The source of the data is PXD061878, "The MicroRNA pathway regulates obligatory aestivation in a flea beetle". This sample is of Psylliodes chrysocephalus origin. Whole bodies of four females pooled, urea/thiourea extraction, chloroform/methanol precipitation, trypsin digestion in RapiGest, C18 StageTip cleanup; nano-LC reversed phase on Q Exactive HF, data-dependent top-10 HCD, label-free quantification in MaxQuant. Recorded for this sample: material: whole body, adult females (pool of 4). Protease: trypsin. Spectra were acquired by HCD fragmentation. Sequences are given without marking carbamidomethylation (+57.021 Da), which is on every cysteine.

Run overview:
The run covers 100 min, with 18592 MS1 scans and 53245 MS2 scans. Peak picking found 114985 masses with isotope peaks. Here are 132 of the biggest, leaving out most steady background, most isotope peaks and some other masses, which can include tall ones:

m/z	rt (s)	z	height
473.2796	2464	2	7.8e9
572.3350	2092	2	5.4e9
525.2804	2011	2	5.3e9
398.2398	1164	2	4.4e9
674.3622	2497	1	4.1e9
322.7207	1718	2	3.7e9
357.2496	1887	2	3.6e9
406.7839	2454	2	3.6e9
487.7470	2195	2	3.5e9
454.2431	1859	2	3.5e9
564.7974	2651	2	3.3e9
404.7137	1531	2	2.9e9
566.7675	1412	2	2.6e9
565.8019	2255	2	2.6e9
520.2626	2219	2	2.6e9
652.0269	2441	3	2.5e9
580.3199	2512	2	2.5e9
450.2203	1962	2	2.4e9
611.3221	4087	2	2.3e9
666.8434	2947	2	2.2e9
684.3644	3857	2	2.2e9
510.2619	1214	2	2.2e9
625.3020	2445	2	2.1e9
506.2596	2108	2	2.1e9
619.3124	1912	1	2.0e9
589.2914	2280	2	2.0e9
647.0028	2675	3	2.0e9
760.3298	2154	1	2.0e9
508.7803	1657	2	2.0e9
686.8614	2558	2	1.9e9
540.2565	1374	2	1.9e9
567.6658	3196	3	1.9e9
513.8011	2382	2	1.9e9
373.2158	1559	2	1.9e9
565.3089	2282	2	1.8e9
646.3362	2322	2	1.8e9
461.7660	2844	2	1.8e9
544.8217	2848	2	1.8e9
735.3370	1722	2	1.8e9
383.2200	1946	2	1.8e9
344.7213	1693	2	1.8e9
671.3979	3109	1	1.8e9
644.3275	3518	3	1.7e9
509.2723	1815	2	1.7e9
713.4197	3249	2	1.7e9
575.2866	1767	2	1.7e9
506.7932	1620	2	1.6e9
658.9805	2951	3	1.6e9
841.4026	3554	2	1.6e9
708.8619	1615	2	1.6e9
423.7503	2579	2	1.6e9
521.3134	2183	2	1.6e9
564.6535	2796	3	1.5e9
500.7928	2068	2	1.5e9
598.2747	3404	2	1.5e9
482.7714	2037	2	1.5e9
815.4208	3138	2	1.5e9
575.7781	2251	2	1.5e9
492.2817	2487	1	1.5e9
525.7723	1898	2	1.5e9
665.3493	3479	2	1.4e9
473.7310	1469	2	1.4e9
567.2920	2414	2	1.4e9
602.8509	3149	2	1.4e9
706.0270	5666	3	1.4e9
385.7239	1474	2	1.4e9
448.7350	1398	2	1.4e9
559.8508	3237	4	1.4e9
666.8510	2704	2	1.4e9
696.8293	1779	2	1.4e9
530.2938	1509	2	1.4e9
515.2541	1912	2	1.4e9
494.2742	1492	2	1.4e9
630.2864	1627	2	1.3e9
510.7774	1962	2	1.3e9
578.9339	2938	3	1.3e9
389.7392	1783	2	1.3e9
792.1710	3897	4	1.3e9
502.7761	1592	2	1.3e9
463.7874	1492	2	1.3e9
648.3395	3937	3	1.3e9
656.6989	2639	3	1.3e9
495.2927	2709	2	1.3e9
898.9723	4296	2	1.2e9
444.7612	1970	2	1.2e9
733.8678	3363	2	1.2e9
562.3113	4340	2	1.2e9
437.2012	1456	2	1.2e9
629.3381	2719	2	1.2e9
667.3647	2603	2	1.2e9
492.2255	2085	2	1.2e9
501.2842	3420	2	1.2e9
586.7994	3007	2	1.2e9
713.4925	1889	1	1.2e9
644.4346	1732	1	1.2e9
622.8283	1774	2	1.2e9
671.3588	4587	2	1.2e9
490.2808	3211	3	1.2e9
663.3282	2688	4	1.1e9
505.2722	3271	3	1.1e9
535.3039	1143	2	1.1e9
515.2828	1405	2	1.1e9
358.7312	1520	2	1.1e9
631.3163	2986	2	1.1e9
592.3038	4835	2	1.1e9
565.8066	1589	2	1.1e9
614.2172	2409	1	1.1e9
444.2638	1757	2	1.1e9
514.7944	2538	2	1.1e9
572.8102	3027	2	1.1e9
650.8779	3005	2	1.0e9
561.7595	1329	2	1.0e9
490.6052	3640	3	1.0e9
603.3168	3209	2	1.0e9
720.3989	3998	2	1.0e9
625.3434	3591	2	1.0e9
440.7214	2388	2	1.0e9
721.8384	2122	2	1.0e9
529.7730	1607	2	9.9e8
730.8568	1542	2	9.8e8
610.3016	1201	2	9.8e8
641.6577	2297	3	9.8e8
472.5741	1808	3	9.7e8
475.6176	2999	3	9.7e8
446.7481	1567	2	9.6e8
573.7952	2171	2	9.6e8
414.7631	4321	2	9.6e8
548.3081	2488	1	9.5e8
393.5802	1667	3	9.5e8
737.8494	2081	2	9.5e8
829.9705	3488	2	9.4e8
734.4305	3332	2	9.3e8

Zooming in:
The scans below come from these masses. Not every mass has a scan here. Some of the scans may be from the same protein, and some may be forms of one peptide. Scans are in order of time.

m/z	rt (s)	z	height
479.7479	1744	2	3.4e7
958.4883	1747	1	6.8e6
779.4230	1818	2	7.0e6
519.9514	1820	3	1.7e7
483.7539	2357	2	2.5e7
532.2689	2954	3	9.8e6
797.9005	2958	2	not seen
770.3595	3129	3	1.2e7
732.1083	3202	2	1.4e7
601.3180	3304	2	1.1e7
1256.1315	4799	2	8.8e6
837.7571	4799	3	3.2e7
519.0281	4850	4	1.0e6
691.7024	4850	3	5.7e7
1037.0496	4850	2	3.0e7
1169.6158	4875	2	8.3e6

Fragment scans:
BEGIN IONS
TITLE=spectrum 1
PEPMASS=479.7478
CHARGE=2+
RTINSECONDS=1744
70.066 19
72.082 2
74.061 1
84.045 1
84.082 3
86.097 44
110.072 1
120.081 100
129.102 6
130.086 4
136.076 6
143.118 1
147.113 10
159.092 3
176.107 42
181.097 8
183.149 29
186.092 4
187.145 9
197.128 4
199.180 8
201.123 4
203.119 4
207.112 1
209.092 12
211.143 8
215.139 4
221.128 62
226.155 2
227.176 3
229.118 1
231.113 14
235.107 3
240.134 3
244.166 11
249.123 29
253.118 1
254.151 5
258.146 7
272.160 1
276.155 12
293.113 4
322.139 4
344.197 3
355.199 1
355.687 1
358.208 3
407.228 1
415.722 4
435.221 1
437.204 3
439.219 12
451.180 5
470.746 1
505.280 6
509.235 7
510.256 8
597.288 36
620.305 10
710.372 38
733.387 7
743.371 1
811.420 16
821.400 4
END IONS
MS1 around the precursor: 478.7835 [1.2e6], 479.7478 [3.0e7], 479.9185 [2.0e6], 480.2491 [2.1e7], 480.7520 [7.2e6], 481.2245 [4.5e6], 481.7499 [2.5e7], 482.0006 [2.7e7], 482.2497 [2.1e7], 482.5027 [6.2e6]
Proposed peptide: FTISAYEK - secure, 99%
Protein: Fatty acid synthase (PSYICH_LOCUS15116, A0A9P0DBQ1)
Fragment assignments: imm T (74.06); imm E-H2O (84.05); imm K-NH3 (84.08); imm L/I (86.10); imm F (120.08); y1-H2O (129.10); y1-NH3 (130.09); imm Y (136.08); y1 (147.11); internal-TI-CO (187.15); internal-TI-H2O (197.13); internal-IS (201.12); internal-AY-CO (207.11); internal-TI (215.14); a2 (221.13); b2-H2O (231.11); internal-AY (235.11); b2 (249.12); internal-ISA-H2O (254.15); y2-H2O (258.15); internal-ISA (272.16); y2 (276.16); internal-YE (293.11); internal-SAY (322.14); b3-H2O (344.20); y6++ (355.69); internal-ISAY (435.22); y3 (439.22); internal-SAYE (451.18); p-H2O++ (470.75); y4 (510.26); y5 (597.29); y6 (710.37); y7 (811.42)

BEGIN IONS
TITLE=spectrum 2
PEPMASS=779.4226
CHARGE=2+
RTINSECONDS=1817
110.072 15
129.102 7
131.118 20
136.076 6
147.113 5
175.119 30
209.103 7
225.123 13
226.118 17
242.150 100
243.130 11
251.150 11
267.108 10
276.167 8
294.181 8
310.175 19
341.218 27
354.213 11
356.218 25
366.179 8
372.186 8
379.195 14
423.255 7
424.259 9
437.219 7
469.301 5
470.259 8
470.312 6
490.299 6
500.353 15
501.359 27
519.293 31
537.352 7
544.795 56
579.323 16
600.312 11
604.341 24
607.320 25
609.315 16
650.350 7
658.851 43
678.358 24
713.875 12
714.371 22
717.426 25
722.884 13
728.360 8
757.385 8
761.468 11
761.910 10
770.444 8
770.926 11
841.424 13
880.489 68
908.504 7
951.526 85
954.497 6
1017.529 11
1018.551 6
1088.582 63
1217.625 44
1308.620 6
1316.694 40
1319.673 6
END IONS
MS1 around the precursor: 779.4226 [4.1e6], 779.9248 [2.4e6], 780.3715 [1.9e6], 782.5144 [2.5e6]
Proposed peptide: LQVEHAYINTITR - secure, 99%
Protein: Fatty acid synthase (PSYICH_LOCUS15116, A0A9P0DBQ1)
Fragment assignments: imm H (110.07); imm Y (136.08); y1 (175.12); internal-HA (209.10); b2-NH3 (225.12); b2 (242.15); internal-EH (267.11); y2 (276.17); b3 (341.22); internal-VEH (366.18); b4 (470.26); y4 (490.30); y9++ (544.80); a5 (579.32); y10-H2O++ (600.31); y5 (604.34); b5 (607.32); y10++ (609.32); y11++ (658.85); b6 (678.36); y12-H2O++ (713.88); y12-NH3++ (714.37); y6 (717.43); y12++ (722.88); b7 (841.42); y7 (880.49); y8 (951.53); b8 (954.50); y9 (1088.58); y10 (1217.63); y11 (1316.69)

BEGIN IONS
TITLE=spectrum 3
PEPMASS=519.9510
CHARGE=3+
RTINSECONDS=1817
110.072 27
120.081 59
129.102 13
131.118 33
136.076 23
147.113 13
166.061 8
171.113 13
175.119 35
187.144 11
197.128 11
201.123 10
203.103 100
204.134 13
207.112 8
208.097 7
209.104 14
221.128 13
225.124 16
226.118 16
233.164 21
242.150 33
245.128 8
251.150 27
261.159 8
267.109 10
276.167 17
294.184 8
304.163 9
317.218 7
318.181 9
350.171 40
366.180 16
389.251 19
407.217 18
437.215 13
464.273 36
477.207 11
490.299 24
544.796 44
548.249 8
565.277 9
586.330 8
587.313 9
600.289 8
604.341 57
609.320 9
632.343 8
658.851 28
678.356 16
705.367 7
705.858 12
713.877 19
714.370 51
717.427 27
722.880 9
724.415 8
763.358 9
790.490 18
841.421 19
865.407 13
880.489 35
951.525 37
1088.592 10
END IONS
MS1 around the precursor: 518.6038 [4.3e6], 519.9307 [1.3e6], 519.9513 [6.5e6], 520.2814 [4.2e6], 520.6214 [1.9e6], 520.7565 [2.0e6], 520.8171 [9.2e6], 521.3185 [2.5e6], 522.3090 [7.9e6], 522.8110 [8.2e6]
Same neutral mass as scan 2, at another charge and at about the same time. Recurring here: scan 2's y6, y7, y8, y9, y9++, y10++, y11++ and y12++.
Proposed peptide: LQVEHAYINTITR - secure, 99%
Protein: Fatty acid synthase (PSYICH_LOCUS15116, A0A9P0DBQ1)
Fragment assignments: imm H (110.07); imm Y (136.08); y1 (175.12); internal-HA (209.10); b2-NH3 (225.12); b2 (242.15); internal-EH (267.11); y2 (276.17); b5++ (304.16); internal-VEH (366.18); y3 (389.25); internal-VEHA (437.22); y4 (490.30); y9++ (544.80); y5-H2O (586.33); y5-NH3 (587.31); y5 (604.34); y10++ (609.32); y11++ (658.85); b6 (678.36); y12-H2O++ (713.88); y12-NH3++ (714.37); y6 (717.43); y12++ (722.88); b7 (841.42); y7 (880.49); y8 (951.53); y9 (1088.59)

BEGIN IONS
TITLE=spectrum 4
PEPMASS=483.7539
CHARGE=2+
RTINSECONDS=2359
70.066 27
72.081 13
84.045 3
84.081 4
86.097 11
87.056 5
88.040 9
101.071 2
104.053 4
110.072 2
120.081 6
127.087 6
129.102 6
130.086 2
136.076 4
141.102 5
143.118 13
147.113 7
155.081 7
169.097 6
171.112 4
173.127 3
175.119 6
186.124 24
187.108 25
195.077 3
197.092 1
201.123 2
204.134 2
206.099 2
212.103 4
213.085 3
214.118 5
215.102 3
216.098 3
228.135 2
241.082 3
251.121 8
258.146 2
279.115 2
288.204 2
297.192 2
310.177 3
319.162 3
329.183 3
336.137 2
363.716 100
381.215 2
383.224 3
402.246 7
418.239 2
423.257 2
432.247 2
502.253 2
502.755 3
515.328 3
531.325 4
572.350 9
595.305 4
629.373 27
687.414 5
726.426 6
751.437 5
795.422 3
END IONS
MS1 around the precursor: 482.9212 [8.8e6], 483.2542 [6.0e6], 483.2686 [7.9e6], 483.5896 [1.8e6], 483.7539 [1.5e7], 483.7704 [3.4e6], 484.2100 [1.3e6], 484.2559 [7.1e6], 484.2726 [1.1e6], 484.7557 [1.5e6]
Proposed peptide: [-17.0265]-QEPGGLNIR - secure, 99%
Protein: Fatty acid synthase (PSYICH_LOCUS15116, A0A9P0DBQ1)
Fragment assignments: imm P (70.07); a1 (84.05); imm L/I (86.10); imm N (87.06); imm Q (101.07); internal-PG-CO (127.09); internal-GL-CO (143.12); internal-PG (155.08); internal-GL (171.11); y1 (175.12); internal-PGG (212.10); a2 (213.09); internal-LN (228.14); b2 (241.08); y2 (288.20); y7++ (363.72); y3 (402.25); y4 (515.33); y5 (572.35); y6 (629.37); y7 (726.43)

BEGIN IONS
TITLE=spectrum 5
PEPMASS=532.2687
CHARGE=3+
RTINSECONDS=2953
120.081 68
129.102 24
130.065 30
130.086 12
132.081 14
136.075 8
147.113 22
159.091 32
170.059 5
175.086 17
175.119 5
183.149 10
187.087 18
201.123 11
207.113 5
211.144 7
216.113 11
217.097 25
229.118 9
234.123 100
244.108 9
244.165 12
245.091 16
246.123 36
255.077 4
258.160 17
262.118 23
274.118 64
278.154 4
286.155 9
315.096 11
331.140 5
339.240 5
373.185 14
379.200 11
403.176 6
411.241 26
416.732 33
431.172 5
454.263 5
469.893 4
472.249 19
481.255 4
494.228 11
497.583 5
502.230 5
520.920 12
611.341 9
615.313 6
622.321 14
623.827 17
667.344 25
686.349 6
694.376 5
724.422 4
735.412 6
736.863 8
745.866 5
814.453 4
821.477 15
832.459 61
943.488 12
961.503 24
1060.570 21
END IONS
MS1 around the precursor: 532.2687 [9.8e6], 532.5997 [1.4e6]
Proposed peptide: NFSWVEPLKDTMK - secure, 99%
Protein: Fatty acid synthase (PSYICH_LOCUS15116, A0A9P0DBQ1)
Fragment assignments: imm F (120.08); y1-H2O (129.10); y1-NH3 (130.09); y1 (147.11); imm W (159.09); internal-PL-CO (183.15); internal-VE-CO (201.12); internal-PL (211.14); internal-VE (229.12); a2 (234.12); b2-H2O (244.11); b2-NH3 (245.09); internal-SW-CO (246.12); internal-WV-CO (258.16); b2 (262.12); internal-SW (274.12); y2 (278.15); internal-WV (286.16); b3-H2O (331.14); internal-PLK (339.24); internal-SWV (373.19); y3 (379.20); y7++ (416.73); internal-PLKD (454.26); y8-H2O++ (472.25); y8++ (481.26); y4 (494.23); internal-SWVE (502.23); y10-NH3++ (615.31); y5 (622.32); y10++ (623.83); y11++ (667.34); internal-PLKDTM (686.35); y6 (735.41); y7-H2O (814.45); y7 (832.46); y8-H2O (943.49); y8 (961.50); y9 (1060.57)

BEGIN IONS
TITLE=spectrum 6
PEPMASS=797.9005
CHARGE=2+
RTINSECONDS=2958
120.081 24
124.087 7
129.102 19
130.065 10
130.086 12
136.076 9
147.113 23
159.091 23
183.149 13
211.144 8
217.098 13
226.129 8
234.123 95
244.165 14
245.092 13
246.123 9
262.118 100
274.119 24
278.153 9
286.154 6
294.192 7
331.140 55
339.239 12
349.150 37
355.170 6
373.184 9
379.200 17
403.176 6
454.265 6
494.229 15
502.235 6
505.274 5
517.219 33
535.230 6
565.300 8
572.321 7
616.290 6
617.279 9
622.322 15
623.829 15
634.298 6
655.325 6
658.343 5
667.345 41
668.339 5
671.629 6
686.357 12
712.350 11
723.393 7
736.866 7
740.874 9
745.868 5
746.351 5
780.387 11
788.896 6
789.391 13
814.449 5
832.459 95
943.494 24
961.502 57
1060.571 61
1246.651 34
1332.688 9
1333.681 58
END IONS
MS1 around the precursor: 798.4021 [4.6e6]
The same neutral mass as scan 5, in a different charge state and at about the same time. Recurring here: scan 5's y3, y4, y5, y7, y8, y9, y10++ and y11++.
Proposed peptide: NFSWVEPLKDTMK - secure, 99%
Protein: Fatty acid synthase (PSYICH_LOCUS15116, A0A9P0DBQ1)
Fragment assignments: imm F (120.08); y1-H2O (129.10); y1-NH3 (130.09); y1 (147.11); imm W (159.09); internal-PL-CO (183.15); internal-PL (211.14); a2 (234.12); b2-NH3 (245.09); internal-SW-CO (246.12); b2 (262.12); internal-SW (274.12); y2 (278.15); internal-WV (286.15); b3-H2O (331.14); internal-PLK (339.24); b3 (349.15); internal-SWV (373.18); y3 (379.20); internal-PLKD (454.27); y4 (494.23); b4-H2O (517.22); b4 (535.23); b5-H2O (616.29); y5 (622.32); y10++ (623.83); b5 (634.30); y11-H2O++ (658.34); y11++ (667.35); internal-PLKDTM (686.36); y12++ (740.87); p-H2O++ (788.90); p-NH3++ (789.39); y7-H2O (814.45); y7 (832.46); y8-H2O (943.49); y8 (961.50); y9 (1060.57); y10 (1246.65); y11 (1333.68)

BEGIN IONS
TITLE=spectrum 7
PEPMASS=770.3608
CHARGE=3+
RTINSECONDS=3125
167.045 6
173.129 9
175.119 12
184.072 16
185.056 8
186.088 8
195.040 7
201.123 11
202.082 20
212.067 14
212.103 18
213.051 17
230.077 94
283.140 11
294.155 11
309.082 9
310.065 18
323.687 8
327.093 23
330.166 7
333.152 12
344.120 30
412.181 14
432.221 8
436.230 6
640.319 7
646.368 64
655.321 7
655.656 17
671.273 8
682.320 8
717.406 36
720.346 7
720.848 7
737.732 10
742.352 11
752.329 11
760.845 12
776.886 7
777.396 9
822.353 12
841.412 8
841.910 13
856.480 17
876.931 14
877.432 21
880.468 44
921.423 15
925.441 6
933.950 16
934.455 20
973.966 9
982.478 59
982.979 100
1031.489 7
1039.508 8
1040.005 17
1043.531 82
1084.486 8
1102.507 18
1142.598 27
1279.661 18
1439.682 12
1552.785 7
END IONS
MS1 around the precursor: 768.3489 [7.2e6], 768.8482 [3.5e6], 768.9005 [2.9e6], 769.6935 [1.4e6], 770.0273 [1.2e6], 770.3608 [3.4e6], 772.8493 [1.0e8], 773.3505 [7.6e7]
Proposed peptide: NDNPNAELCHVYYAPLNFR selected as M+2 - secure, 99%
Protein: Fatty acid synthase (PSYICH_LOCUS15116, A0A9P0DBQ1)
Fragment assignments: y1 (175.12); internal-NA (186.09); a2 (202.08); b2-H2O (212.07); internal-NP (212.10); b2-NH3 (213.05); b2 (230.08); internal-PNA (283.14); y5++ (323.69); b3-NH3 (327.09); b3 (344.12); internal-PNAE (412.18); y7-NH3++ (432.22); y3 (436.23); y5 (646.37); y16+++ (655.32); y16+++ 13C (655.66); y6 (717.41); y11++ (720.35); y11++ 13C (720.85); y12++ (776.89); b14-H2O++ (822.35); y13++ (841.41); y13++ 13C (841.91); y14++ (876.93); y14++ 13C (877.43); y7 (880.47); y15-NH3++ (925.44); y15++ (933.95); y15++ 13C (934.46); y16-NH3++ (973.97); y16++ (982.48); y16++ 13C (982.98); y17++ (1039.51); y17++ 13C (1040.01); y8 (1043.53); y9 (1142.60); y10 (1279.66); y11 (1439.68); y12 (1552.79)

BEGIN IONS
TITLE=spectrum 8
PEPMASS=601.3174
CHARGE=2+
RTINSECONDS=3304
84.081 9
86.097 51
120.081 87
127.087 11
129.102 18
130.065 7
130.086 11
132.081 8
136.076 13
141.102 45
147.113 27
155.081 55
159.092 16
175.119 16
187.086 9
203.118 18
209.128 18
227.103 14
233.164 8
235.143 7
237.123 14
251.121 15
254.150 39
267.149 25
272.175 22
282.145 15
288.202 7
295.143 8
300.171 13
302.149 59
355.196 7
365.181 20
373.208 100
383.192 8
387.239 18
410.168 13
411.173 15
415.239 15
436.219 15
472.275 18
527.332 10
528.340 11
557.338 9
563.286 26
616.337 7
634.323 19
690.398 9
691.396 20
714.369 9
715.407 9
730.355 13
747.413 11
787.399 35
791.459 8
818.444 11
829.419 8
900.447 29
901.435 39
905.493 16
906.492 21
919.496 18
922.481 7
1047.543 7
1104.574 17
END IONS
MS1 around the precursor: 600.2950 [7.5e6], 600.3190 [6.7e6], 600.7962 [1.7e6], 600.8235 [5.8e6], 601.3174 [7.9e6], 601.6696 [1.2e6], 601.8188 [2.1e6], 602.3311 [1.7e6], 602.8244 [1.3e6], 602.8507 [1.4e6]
Proposed peptide: PGFLWEVPEK - secure, 99%
Protein: Fatty acid synthase (PSYICH_LOCUS15116, A0A9P0DBQ1)
Fragment assignments: imm K-NH3 (84.08); imm L/I (86.10); imm F (120.08); a2 (127.09); y1-H2O (129.10); y1-NH3 (130.09); y1 (147.11); b2 (155.08); imm W (159.09); internal-PE (227.10); internal-LW-CO (272.18); internal-LW (300.17); b3 (302.15); y3-H2O (355.20); y3 (373.21); y4 (472.28); b6 (730.36); y6 (787.40); b7 (829.42); y8 (1047.54); y9 (1104.57)

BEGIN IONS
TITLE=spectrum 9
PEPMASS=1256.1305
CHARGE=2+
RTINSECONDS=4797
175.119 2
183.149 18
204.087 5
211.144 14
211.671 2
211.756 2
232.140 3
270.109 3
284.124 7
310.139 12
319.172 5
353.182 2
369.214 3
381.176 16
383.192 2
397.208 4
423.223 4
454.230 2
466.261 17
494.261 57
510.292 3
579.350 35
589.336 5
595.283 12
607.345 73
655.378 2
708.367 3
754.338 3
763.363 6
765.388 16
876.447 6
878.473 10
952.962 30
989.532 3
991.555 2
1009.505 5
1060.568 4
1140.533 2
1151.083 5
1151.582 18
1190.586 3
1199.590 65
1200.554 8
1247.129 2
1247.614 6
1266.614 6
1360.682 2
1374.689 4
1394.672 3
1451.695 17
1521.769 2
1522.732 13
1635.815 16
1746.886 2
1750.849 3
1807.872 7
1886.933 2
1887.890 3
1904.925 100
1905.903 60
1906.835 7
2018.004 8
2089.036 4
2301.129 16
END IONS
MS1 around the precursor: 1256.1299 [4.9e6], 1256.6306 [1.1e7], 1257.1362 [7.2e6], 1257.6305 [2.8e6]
Proposed peptide: LPPDALPGDLAGQDCILGLEFSGR - secure, 99%
Protein: Fatty acid synthase (PSYICH_LOCUS15116, A0A9P0DBQ1)
Fragment assignments: y1 (175.12); a2 (183.15); b2 (211.14); y2 (232.14); internal-PGD (270.11); internal-PDA (284.12); internal-PPD (310.14); y3 (319.17); internal-PPDA (381.18); internal-LPGD (383.19); internal-PDAL (397.21); b4 (423.22); internal-PGDLA (454.23); b5 (494.26); a6 (579.35); b6-H2O (589.34); y5 (595.28); b6 (607.35); y6 (708.37); y7 (765.39); b9 (876.45); y8 (878.47); y18++ (952.96); b10 (989.53); y9 (991.56); y19++ (1009.51); b11 (1060.57); y10 (1151.58); y23-H2O++ (1190.59); y23++ (1199.59); p-H2O++ (1247.13); p-NH3++ (1247.61); y11 (1266.61); b14 (1360.68); y12 (1394.67); y13 (1451.70); y14 (1522.73); y15 (1635.82); b17 (1746.89); y16 (1750.85); y17 (1807.87); y18-NH3 (1887.89); y18 (1904.93); y19 (2018.00); y20 (2089.04); y22 (2301.13)

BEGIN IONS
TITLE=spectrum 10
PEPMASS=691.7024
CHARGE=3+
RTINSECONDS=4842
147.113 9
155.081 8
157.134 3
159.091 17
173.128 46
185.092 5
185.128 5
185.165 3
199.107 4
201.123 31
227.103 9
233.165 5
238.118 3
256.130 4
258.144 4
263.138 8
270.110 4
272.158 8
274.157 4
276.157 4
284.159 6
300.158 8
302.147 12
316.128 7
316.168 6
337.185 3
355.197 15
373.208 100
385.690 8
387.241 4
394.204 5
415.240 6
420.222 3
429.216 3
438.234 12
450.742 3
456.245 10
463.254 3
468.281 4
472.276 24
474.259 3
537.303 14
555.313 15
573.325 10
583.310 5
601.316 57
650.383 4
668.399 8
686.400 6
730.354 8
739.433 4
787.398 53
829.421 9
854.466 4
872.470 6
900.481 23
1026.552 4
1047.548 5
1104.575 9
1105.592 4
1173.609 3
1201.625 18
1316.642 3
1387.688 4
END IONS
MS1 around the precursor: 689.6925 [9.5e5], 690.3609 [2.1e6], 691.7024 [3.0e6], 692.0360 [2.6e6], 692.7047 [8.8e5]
Relative to scan 8, this peptide measures about 871.47 Da heavier. The peaks in common include that scan's y1, y4, y6, y8 and y9. Shifted by that mass: that scan's b2 to 1026.55 (b11 here), b3 to 1173.61 (b12 here).
Proposed peptide: SLATTVLADPGFLWEVPEK - secure, 99%
Protein: Fatty acid synthase (PSYICH_LOCUS15116, A0A9P0DBQ1)
Fragment assignments: y1 (147.11); internal-PG (155.08); internal-LA-CO (157.13); imm W (159.09); a2 (173.13); internal-LA (185.13); internal-PE-CO (199.11); b2 (201.12); internal-PE (227.10); y2-H2O (258.14); internal-DPG (270.11); b3 (272.16); y2 (276.16); internal-LAD (300.16); internal-PGF (302.15); internal-WE (316.13); b4-H2O (355.20); b4 (373.21); y6-NH3++ (385.69); y6++ (394.20); internal-LWE (429.22); y7++ (450.74); b5-H2O (456.25); y4 (472.28); b5 (474.26); b6-H2O (555.31); b6 (573.33); y5-H2O (583.31); y5 (601.32); b7-H2O (668.40); b7 (686.40); internal-PGFLWE (730.35); b8-H2O (739.43); y6 (787.40); b9-H2O (854.47); b9 (872.47); y7 (900.48); b11 (1026.55); y8 (1047.55); y9 (1104.58); b12 (1173.61); y10 (1201.63); y11 (1316.64); y12 (1387.69)

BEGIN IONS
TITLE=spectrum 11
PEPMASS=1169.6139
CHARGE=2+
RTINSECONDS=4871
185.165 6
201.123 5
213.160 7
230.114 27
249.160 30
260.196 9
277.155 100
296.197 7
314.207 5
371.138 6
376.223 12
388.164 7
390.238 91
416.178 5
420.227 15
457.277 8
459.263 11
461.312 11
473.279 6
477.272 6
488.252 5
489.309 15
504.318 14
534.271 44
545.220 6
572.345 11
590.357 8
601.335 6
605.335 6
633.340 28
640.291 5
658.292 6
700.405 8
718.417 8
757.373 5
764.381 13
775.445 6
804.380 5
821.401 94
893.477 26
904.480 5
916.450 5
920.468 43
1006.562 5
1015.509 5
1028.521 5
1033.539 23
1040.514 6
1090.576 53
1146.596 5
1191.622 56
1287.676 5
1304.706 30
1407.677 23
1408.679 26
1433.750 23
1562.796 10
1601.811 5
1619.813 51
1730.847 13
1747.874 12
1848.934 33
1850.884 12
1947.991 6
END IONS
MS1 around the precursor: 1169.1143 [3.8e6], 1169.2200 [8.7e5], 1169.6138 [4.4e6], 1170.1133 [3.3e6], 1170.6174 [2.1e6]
Proposed peptide: IYLVTQGEELTGLVGMVNCLK selected as M+1 - secure, 99%
Protein: Fatty acid synthase (PSYICH_LOCUS15116, A0A9P0DBQ1)
Fragment assignments: internal-LV-CO (185.17); internal-VT (201.12); internal-LV (213.16); internal-TQ (230.11); a2 (249.16); y2 (260.20); b2 (277.16); internal-LVT-H2O (296.20); internal-LVT (314.21); internal-YLV (376.22); internal-NCL (388.16); b3 (390.24); internal-TQGE (416.18); y3 (420.23); a4 (461.31); internal-YLVT (477.27); b4 (489.31); y4 (534.27); b5-H2O (572.35); b5 (590.36); y5 (633.34); b6-H2O (700.41); b6 (718.42); y6 (764.38); b7 (775.45); y7-NH3 (804.38); y7 (821.40); b8 (904.48); y17-NH3++ (916.45); y8 (920.47); b9-H2O (1015.51); y10 (1090.58); b10 (1146.60); y11 (1191.62); y12-NH3 (1287.68); y12 (1304.71); y13 (1433.75); y14 (1562.80); y15-H2O (1601.81); y15 (1619.81); y16-NH3 (1730.85); y16 (1747.87); y17 (1848.93); y18 (1947.99)

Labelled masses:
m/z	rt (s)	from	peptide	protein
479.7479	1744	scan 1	FTISAYEK	Fatty acid synthase (A0A9P0DBQ1)
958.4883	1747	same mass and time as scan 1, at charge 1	FTISAYEK	Fatty acid synthase (A0A9P0DBQ1)
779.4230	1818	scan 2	LQVEHAYINTITR	Fatty acid synthase (A0A9P0DBQ1)
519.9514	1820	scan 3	LQVEHAYINTITR	Fatty acid synthase (A0A9P0DBQ1)
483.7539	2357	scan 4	[-17.0265]-QEPGGLNIR	Fatty acid synthase (A0A9P0DBQ1)
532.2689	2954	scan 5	NFSWVEPLKDTMK	Fatty acid synthase (A0A9P0DBQ1)
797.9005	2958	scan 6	NFSWVEPLKDTMK	Fatty acid synthase (A0A9P0DBQ1)
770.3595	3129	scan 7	NDNPNAELCHVYYAPLNFR selected as M+2	Fatty acid synthase (A0A9P0DBQ1)
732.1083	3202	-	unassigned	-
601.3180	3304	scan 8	PGFLWEVPEK	Fatty acid synthase (A0A9P0DBQ1)
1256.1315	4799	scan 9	LPPDALPGDLAGQDCILGLEFSGR	Fatty acid synthase (A0A9P0DBQ1)
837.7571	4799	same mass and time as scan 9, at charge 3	LPPDALPGDLAGQDCILGLEFSGR	Fatty acid synthase (A0A9P0DBQ1)
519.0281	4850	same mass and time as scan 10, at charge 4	SLATTVLADPGFLWEVPEK	Fatty acid synthase (A0A9P0DBQ1)
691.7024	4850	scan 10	SLATTVLADPGFLWEVPEK	Fatty acid synthase (A0A9P0DBQ1)
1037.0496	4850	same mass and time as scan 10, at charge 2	SLATTVLADPGFLWEVPEK	Fatty acid synthase (A0A9P0DBQ1)
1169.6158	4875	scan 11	IYLVTQGEELTGLVGMVNCLK selected as M+1	Fatty acid synthase (A0A9P0DBQ1)

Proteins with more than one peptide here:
- Scans 1, 2, 3, 4, 5, 6, 7, 8, 9, 10 and 11: 9 peptides of Fatty acid synthase (PSYICH_LOCUS15116, A0A9P0DBQ1). These scans cover residues 1315-1327, 1336-1365, 1377-1384, 1417-1429, 1447-1465, 1474-1497 and 1512-1530 of its 2380 residues.